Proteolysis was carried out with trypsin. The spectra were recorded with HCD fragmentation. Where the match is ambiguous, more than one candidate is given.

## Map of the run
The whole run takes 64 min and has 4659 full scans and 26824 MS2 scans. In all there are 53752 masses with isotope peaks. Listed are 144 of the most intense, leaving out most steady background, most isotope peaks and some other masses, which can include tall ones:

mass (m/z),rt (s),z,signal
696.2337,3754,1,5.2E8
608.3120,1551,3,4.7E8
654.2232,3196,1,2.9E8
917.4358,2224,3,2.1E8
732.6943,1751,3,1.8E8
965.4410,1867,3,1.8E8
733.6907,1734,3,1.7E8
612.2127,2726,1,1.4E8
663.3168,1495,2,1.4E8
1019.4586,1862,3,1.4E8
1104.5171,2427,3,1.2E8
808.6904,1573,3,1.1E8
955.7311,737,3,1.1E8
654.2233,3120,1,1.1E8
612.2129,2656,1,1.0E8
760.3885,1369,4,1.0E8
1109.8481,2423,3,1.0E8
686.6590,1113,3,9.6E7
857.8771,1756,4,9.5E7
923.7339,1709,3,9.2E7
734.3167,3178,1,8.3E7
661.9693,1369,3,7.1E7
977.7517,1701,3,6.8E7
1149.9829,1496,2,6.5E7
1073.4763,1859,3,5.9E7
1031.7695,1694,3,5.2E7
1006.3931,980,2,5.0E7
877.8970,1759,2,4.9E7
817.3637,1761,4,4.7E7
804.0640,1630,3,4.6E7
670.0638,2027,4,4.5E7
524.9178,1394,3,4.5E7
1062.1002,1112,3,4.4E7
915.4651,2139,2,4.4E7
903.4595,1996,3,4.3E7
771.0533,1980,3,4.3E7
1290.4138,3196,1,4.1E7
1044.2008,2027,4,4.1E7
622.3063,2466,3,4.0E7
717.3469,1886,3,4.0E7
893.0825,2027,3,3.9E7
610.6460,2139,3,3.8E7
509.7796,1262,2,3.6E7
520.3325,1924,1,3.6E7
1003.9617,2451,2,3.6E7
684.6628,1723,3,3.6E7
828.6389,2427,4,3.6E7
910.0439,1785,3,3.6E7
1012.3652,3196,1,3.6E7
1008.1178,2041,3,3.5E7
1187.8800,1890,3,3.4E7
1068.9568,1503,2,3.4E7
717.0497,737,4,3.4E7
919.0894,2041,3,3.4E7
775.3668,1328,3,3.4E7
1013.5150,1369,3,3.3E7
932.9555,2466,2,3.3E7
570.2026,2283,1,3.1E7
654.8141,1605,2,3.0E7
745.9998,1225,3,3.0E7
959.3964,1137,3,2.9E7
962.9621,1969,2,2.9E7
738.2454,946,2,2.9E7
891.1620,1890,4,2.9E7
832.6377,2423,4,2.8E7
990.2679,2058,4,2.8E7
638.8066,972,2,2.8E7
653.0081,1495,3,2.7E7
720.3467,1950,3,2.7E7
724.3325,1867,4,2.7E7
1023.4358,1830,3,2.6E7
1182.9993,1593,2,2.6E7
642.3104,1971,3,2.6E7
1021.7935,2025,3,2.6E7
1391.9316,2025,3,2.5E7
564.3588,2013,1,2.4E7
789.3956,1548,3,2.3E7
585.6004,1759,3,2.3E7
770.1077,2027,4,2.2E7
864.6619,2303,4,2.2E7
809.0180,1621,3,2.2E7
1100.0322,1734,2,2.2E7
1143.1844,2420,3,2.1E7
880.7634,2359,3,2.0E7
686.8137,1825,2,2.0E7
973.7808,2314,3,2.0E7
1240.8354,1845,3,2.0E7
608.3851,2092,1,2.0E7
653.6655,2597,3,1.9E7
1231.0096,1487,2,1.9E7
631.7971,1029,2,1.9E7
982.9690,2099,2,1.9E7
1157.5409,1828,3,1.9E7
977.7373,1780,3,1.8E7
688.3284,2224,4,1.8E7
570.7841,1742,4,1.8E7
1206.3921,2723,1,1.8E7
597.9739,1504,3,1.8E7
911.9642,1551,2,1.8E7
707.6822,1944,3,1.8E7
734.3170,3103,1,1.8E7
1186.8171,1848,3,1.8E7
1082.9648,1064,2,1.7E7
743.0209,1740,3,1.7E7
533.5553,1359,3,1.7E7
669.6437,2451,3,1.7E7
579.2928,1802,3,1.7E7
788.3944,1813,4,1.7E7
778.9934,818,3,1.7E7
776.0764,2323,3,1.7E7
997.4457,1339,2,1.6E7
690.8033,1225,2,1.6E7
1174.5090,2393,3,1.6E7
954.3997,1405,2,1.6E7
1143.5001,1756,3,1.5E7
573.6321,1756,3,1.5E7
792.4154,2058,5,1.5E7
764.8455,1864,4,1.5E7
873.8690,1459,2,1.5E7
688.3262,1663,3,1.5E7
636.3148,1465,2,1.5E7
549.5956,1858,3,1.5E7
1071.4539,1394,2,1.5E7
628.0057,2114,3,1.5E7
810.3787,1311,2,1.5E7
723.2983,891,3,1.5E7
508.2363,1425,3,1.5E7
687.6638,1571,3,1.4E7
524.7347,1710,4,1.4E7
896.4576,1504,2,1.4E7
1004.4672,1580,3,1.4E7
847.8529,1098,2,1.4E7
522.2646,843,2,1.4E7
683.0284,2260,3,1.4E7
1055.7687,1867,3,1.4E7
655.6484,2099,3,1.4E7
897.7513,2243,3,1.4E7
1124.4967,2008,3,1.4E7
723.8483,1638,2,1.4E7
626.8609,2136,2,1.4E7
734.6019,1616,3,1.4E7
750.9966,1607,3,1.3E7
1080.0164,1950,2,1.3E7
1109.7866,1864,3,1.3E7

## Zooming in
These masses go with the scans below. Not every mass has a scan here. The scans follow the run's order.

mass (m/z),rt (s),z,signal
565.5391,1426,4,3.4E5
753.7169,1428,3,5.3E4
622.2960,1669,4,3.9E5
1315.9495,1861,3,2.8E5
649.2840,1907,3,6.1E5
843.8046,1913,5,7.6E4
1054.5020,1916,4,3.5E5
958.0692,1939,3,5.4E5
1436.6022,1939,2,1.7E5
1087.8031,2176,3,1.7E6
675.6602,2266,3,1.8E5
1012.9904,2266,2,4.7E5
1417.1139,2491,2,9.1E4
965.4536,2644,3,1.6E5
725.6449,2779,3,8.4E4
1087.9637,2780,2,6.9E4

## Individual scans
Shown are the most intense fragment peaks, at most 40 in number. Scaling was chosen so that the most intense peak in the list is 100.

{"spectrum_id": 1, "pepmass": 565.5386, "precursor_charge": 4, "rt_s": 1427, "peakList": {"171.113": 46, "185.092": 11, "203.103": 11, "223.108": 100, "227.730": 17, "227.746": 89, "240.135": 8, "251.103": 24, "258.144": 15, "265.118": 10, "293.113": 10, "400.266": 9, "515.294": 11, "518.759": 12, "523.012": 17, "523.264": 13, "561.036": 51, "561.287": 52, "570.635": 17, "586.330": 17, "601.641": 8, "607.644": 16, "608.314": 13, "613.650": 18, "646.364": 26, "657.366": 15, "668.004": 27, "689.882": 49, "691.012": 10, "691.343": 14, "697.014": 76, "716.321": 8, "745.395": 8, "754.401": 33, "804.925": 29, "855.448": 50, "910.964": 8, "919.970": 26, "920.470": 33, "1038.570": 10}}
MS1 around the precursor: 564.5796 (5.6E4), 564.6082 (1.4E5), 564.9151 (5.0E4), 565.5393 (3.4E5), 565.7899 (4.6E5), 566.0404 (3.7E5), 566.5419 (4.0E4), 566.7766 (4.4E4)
Call: GLSYETTESPRPVGQAADRPK
P(correct): 0.99
Peak labels: 171.113 [b2] | 185.092 [internal-SP] | 203.103 [internal-TT] | 223.108 [internal-SY-CO] | 240.135 [b3-H2O] | 251.103 [internal-SY] | 258.144 [b3] | 265.118 [internal-YE-CO] | 293.113 [internal-YE] | 400.266 [y3] | 515.294 [y4] | 523.012 [y19⁴⁺] | 523.264 [y19⁴⁺ 13C] | 561.036 [precursor-H2O⁴⁺] | 561.287 [precursor-NH3⁴⁺] | 570.635 [y16³⁺] | 586.330 [y5] | 613.650 [y17³⁺] | 646.364 [y12²⁺] | 657.366 [y6] | 668.004 [y18³⁺] | 689.882 [y13²⁺] | 697.014 [y19³⁺] | 745.395 [y14-H2O²⁺] | 754.401 [y14²⁺] | 804.925 [y15²⁺] | 855.448 [y16²⁺] | 910.964 [y17-H2O²⁺] | 919.970 [y17²⁺] | 920.470 [y17²⁺ 13C] | 1038.570 [y10]

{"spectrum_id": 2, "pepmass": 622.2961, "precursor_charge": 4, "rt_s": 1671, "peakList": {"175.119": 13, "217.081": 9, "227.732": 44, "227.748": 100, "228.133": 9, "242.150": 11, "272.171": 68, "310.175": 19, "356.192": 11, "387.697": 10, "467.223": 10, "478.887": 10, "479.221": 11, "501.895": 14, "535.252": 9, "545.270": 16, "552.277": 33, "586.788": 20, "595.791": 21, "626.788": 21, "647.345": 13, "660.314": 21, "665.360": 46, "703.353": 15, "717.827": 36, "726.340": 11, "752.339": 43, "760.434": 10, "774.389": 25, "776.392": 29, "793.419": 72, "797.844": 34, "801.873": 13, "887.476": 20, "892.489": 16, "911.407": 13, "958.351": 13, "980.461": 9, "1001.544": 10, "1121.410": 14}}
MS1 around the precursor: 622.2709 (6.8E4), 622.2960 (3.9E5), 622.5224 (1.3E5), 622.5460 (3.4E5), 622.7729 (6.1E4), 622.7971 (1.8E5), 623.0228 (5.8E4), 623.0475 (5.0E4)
Call: IESHHVAISDTEDC[+57.0215]VQLNQYK
P(correct): 0.99
Peak labels: 217.081 [internal-ES] | 228.133 [internal-VQ] | 242.150 [internal-QL] | 310.175 [y2] | 356.192 [internal-QLN] | 387.697 [b7²⁺] | 467.223 [b4] | 478.887 [b13³⁺] | 479.221 [b13³⁺ 13C] | 535.252 [y4-NH3] | 545.270 [b10²⁺] | 552.277 [y4] | 586.788 [b11-H2O²⁺] | 595.791 [b11²⁺] | 660.314 [b12²⁺] | 665.360 [y5] | 703.353 [b6] | 717.827 [b13²⁺] | 726.340 [b19³⁺] | 774.389 [b7] | 776.392 [y6-NH3] | 793.419 [y6] | 797.844 [b14²⁺] | 887.476 [b8] | 892.489 [y7] | 911.407 [b16²⁺]

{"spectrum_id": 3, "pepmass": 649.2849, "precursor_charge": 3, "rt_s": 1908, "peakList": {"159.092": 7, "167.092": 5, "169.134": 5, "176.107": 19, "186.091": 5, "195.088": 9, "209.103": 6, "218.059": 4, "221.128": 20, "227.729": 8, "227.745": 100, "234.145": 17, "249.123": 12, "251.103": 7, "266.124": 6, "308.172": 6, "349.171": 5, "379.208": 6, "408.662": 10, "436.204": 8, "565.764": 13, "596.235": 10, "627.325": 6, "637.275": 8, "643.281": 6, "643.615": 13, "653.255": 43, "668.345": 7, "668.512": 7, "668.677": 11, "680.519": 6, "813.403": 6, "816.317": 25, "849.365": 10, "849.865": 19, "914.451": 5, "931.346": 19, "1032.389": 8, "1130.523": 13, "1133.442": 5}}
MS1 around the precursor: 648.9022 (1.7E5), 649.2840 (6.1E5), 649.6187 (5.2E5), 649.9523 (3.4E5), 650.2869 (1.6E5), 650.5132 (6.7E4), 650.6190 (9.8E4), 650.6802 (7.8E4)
Call: FTIGHAWTTDYGC[+57.0215]SDSK
P(correct): 0.99
Peak labels: 159.092 [immonium W] | 167.092 [internal-GH-CO] | 195.088 [internal-GH] | 209.103 [internal-HA] | 218.059 [internal-GC[+57.0215]] | 221.128 [a2] | 234.145 [y2] | 249.123 [b2] | 266.124 [internal-GHA] | 308.172 [internal-IGH] | 349.171 [y3] | 379.208 [internal-IGHA] | 408.662 [y7²⁺] | 436.204 [y4] | 565.764 [b10²⁺] | 596.235 [y5] | 627.325 [b6] | 643.281 [precursor-H2O³⁺] | 643.615 [precursor-NH3³⁺] | 653.255 [y6] | 813.403 [b7] | 816.317 [y7] | 849.365 [y15²⁺] | 849.865 [y15²⁺ 13C] | 914.451 [b8] | 931.346 [y8] | 1032.389 [y9] | 1130.523 [b10] | 1133.442 [y10]

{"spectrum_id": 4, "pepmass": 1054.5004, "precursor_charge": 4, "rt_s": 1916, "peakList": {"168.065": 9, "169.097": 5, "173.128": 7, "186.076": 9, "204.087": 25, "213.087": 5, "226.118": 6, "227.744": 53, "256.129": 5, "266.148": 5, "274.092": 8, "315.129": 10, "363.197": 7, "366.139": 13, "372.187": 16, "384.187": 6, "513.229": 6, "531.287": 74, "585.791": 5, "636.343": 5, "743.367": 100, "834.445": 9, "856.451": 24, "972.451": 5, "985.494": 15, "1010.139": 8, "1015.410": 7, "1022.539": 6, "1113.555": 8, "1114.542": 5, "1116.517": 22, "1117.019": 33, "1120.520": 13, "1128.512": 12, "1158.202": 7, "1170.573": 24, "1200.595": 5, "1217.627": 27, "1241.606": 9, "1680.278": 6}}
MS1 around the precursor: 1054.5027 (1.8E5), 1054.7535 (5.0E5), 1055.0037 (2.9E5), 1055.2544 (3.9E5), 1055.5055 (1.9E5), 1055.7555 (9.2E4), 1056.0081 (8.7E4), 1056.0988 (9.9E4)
Call: TVAQVHPTPGTQPQGQEESC[+57.0215]VPASQETSLGQEIPDPASTR
P(correct): 0.90
Peak labels: 169.097 [internal-PA] | 173.128 [a2] | 213.087 [internal-PD] | 226.118 [internal-QP] | 256.129 [internal-TPG] | 266.148 [y5²⁺] | 315.129 [internal-GQE] | 363.197 [y3] | 372.187 [y7²⁺] | 384.187 [internal-PGTQ] | 513.229 [internal-PASQE] | 531.287 [y5] | 585.791 [y11²⁺] | 636.343 [b6] | 743.367 [y7] | 834.445 [b8] | 856.451 [y8] | 985.494 [y9] | 1113.555 [y10] | 1116.517 [b21²⁺] | 1117.019 [b21²⁺ 13C] | 1170.573 [y11] | 1200.595 [b12-NH3] | 1217.627 [b12] | 1680.278 [b32²⁺]

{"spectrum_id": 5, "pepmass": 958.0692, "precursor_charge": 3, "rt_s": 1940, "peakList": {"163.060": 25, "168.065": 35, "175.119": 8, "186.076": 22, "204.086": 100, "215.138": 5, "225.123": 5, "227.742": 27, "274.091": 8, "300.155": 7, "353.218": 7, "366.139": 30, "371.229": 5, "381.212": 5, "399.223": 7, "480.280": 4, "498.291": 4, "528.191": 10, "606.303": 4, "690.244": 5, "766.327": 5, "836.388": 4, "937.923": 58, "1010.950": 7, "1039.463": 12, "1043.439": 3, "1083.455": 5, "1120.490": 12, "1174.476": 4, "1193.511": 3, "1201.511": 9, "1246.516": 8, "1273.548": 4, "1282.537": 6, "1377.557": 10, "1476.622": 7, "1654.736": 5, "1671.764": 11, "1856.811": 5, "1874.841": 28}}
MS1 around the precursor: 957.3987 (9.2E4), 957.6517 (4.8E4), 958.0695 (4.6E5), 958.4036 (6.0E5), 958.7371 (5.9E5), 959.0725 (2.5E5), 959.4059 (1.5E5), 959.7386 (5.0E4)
Call: ELGVVMYNC[+57.0215]SC[+57.0215]LAR carrying about 1200 Da of N-glycan of unsettled composition
P(correct): 0.90
Peak labels: 168.065 [HexNAc-2H2O] | 175.119 [y1] | 186.076 [HexNAc-H2O] | 204.086 [HexNAc] | 215.138 [a2] | 225.123 [b2-H2O] | 300.155 [b3] | 366.139 [HexHexNAc] | 371.229 [a4] | 381.212 [b4-H2O] | 399.223 [b4] | 480.280 [b5-H2O] | 498.291 [b5] | 528.191 [Hex2HexNAc] | 606.303 [y5] | 766.327 [y6] | 836.388 [Y0²⁺] | 937.923 [Y1²⁺] | 1010.950 [Y1+Fuc²⁺] | 1039.463 [Y2²⁺] | 1043.439 [y8] | 1120.490 [Y3²⁺] | 1174.476 [y9] | 1201.511 [Y4²⁺] | 1273.548 [y10] | 1282.537 [Y5²⁺] | 1671.764 [Y0] | 1874.841 [Y1]

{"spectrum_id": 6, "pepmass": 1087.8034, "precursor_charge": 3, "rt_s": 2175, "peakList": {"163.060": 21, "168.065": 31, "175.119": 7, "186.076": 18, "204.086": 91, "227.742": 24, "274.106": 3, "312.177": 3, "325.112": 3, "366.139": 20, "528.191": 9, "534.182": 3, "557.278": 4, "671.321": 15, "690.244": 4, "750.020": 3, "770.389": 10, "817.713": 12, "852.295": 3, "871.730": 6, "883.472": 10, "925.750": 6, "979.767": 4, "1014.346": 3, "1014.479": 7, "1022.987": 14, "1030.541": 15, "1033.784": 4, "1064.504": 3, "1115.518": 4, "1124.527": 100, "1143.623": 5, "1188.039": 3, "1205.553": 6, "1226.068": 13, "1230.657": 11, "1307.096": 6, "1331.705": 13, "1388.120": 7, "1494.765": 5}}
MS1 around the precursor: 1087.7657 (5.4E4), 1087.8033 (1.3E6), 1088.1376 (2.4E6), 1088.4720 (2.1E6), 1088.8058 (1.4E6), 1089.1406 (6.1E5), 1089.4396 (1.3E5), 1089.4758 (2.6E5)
Call: DGTYNYTSLFLVNSSAHR with an N-glycan of composition HexNAc2Hex5 (+1216.423 Da) (unlocalised)
P(correct): 0.90
Peak labels: 168.065 [HexNAc-2H2O] | 175.119 [y1] | 186.076 [HexNAc-H2O] | 204.086 [HexNAc] | 274.106 [b3] | 312.177 [y2] | 366.139 [HexHexNAc] | 528.191 [Hex2HexNAc] | 534.182 [b5-NH3] | 557.278 [y5] | 671.321 [y6] | 750.020 [Y1³⁺] | 770.389 [y7] | 817.713 [Y2³⁺] | 871.730 [Y3³⁺] | 883.472 [y8] | 925.750 [Y4³⁺] | 979.767 [Y5³⁺] | 1022.987 [Y0²⁺] | 1030.541 [y9] | 1124.527 [Y1²⁺] | 1143.623 [y10] | 1226.068 [Y2²⁺] | 1230.657 [y11] | 1307.096 [Y3²⁺] | 1331.705 [y12] | 1388.120 [Y4²⁺] | 1494.765 [y13]

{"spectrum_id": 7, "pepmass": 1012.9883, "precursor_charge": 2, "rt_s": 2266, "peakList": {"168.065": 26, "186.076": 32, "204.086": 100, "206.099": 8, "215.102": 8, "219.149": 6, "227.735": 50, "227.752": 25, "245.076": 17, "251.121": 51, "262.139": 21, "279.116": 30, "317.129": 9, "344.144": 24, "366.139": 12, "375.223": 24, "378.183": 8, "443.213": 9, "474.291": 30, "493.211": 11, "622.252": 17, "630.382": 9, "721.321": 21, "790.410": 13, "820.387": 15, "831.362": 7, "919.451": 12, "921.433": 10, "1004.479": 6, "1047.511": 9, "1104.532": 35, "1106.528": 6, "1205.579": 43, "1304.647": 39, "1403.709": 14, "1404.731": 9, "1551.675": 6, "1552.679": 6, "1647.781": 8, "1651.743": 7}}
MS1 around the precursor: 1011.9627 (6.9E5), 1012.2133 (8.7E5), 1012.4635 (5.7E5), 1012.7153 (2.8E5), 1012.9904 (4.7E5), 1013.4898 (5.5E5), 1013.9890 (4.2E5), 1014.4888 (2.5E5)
Call: MFVDEVVTGQEC[+57.0215]GVVLDK
P(correct): 0.99
Peak labels: 215.102 [internal-VD] | 245.076 [internal-DE] | 251.121 [a2] | 262.139 [y2] | 279.116 [b2] | 317.129 [internal-C[+57.0215]GV] | 344.144 [internal-VDE] | 375.223 [y3] | 378.183 [b3] | 443.213 [internal-VDEV] | 474.291 [y4] | 493.211 [b4] | 622.252 [b5] | 630.382 [y6] | 721.321 [b6] | 790.410 [y7] | 820.387 [b7] | 919.451 [y8] | 921.433 [b8] | 1004.479 [precursor-NH3²⁺] | 1047.511 [y9] | 1104.532 [y10] | 1205.579 [y11] | 1304.647 [y12] | 1403.709 [y13] | 1551.675 [b14] | 1552.679 [b14 13C] | 1647.781 [y15]

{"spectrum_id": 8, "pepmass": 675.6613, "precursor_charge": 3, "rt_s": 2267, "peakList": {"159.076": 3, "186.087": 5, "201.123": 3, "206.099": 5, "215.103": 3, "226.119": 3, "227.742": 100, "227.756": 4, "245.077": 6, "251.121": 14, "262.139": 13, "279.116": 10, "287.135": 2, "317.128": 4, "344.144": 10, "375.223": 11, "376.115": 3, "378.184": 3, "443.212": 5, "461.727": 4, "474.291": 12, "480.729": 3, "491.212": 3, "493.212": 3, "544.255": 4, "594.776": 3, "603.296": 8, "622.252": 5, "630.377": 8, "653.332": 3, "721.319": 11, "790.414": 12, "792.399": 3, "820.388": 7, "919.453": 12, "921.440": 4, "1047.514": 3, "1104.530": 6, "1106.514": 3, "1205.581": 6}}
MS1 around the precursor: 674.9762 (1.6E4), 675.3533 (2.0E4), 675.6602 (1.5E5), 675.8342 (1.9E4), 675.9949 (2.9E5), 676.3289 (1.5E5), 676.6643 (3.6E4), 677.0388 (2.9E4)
Same neutral mass as scan 7, at another charge and at about the same time. The peaks in common include scan 7's y3, y4, y6, y7, y8, y9, y10 and y11.
Call: MFVDEVVTGQEC[+57.0215]GVVLDK
P(correct): 0.99
Peak labels: 159.076 [internal-TG] | 186.087 [internal-GQ] | 201.123 [internal-VT] | 215.103 [internal-VD] | 245.077 [internal-DE] | 251.121 [a2] | 262.139 [y2] | 279.116 [b2] | 287.135 [internal-TGQ] | 317.128 [internal-C[+57.0215]GV] | 344.144 [internal-VDE] | 375.223 [y3] | 378.184 [b3] | 443.212 [internal-VDEV] | 474.291 [y4] | 491.212 [internal-FVDE] | 493.212 [b4] | 544.255 [y10-NH3²⁺] | 594.776 [y11-NH3²⁺] | 603.296 [y11²⁺] | 622.252 [b5] | 630.377 [y6] | 721.319 [b6] | 790.414 [y7] | 792.399 [a7] | 820.388 [b7] | 919.453 [y8] | 921.440 [b8] | 1047.514 [y9] | 1104.530 [y10] | 1106.514 [b10] | 1205.581 [y11]

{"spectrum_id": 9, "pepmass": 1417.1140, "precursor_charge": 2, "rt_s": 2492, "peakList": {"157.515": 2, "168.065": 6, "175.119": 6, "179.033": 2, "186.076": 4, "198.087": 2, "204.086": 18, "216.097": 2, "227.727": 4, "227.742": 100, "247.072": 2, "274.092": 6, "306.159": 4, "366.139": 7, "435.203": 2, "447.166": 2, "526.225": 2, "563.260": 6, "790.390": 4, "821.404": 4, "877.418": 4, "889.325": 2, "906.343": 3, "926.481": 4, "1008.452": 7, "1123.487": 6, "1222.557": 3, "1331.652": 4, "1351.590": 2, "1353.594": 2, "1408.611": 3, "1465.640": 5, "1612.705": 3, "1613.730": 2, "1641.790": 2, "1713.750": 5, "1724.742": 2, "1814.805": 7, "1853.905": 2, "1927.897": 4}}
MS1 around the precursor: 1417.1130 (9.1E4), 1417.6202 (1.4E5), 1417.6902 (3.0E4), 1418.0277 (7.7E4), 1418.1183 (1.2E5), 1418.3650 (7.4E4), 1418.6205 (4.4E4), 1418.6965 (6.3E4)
Call: EAQNTC[+57.0215]AMLTTFNEVDMSNIQEMR
P(correct): 0.99
Peak labels: 175.119 [y1] | 306.159 [y2] | 435.203 [y3] | 447.166 [internal-NTC[+57.0215]A] | 526.225 [b5-H2O] | 563.260 [y4] | 790.390 [y6] | 877.418 [y7] | 889.325 [b8-NH3] | 906.343 [b8] | 1008.452 [y8] | 1123.487 [y9] | 1222.557 [y10] | 1351.590 [y11] | 1408.611 [precursor-NH3²⁺] | 1465.640 [y12] | 1612.705 [y13] | 1713.750 [y14] | 1814.805 [y15] | 1927.897 [y16]

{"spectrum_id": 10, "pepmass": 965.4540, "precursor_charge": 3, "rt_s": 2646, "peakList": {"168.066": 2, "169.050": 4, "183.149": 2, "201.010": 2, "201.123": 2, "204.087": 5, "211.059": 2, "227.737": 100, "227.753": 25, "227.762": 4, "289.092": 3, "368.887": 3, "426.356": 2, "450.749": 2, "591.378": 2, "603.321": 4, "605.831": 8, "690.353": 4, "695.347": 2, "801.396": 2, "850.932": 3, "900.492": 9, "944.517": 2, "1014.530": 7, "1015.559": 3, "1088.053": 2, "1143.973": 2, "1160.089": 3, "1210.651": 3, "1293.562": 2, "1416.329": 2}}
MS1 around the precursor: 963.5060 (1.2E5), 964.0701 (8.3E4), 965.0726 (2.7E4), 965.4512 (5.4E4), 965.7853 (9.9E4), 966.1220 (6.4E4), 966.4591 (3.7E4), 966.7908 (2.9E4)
Call: SESDSAGTTWTAVFDEPVNPLSAASGAAR
P(correct): 0.90
Peak labels: 450.749 [y10²⁺] | 603.321 [y7] | 605.831 [y13²⁺] | 690.353 [y8] | 801.396 [y16²⁺] | 850.932 [y17²⁺] | 900.492 [y10] | 1014.530 [y11] | 1210.651 [y13] | 1293.562 [b13]

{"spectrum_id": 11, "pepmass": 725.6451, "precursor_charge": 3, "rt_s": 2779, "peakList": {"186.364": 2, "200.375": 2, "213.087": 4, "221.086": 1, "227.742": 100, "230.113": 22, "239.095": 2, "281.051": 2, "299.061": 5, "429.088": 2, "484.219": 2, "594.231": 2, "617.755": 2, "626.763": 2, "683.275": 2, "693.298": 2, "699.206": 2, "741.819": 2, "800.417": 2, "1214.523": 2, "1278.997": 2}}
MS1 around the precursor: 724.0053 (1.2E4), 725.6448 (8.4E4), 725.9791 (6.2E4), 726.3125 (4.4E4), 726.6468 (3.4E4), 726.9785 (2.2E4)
Call: QC[+57.0215]EDLGAFTETMVVFGC[+57.0215]PN
P(correct): 0.60
Not ruled out: none of these, 0.40
Peak labels: 213.087 [y2-NH3] | 230.113 [y2] | 594.231 [y5] | 693.298 [y6]

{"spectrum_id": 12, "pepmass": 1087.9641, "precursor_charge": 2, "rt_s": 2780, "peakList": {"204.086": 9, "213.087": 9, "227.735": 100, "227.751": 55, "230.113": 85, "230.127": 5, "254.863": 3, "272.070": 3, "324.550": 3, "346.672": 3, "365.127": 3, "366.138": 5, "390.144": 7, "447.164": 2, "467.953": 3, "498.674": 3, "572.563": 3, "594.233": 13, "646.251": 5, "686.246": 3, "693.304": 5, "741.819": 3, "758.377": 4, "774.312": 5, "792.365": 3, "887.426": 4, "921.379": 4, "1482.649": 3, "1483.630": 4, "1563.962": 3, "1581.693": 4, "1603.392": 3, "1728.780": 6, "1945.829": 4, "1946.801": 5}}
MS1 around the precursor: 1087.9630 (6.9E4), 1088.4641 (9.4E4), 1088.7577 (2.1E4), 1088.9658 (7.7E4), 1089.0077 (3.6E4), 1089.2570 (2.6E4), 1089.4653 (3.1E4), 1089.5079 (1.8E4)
Call: QC[+57.0215]EDLGAFTETMVVFGC[+57.0215]PN
P(correct): 0.99
Peak labels: 213.087 [y2-NH3] | 230.113 [y2] | 272.070 [b2-NH3] | 365.127 [internal-FGC[+57.0215]] | 390.144 [y3] | 447.164 [y4] | 594.233 [y5] | 646.251 [b5] | 686.246 [b6-NH3] | 693.304 [y6] | 774.312 [b7] | 792.365 [y7] | 921.379 [b8] | 1482.649 [b13] | 1581.693 [b14] | 1728.780 [b15] | 1945.829 [b17]

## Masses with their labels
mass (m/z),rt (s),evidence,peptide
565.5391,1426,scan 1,GLSYETTESPRPVGQAADRPK
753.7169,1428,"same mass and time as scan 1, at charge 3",GLSYETTESPRPVGQAADRPK
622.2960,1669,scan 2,IESHHVAISDTEDC[+57.0215]VQLNQYK
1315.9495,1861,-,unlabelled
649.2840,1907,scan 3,FTIGHAWTTDYGC[+57.0215]SDSK
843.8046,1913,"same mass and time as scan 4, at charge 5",TVAQVHPTPGTQPQGQEESC[+57.0215]VPASQETSLGQEIPDPASTR
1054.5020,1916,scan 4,TVAQVHPTPGTQPQGQEESC[+57.0215]VPASQETSLGQEIPDPASTR
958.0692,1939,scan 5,"ELGVVMYNC[+57.0215]SC[+57.0215]LAR with an N-glycan of about 1200 Da, composition not settled"
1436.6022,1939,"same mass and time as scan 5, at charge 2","ELGVVMYNC[+57.0215]SC[+57.0215]LAR with an N-glycan of about 1200 Da, composition not settled"
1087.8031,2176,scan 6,"DGTYNYTSLFLVNSSAHR, carrying an N-glycan of composition HexNAc2Hex5 (+1216.423 Da) at an undetermined site"
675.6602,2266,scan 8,MFVDEVVTGQEC[+57.0215]GVVLDK
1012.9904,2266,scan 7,MFVDEVVTGQEC[+57.0215]GVVLDK
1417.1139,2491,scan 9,EAQNTC[+57.0215]AMLTTFNEVDMSNIQEMR
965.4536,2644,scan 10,SESDSAGTTWTAVFDEPVNPLSAASGAAR
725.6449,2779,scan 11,QC[+57.0215]EDLGAFTETMVVFGC[+57.0215]PN (uncertain)
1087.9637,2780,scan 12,QC[+57.0215]EDLGAFTETMVVFGC[+57.0215]PN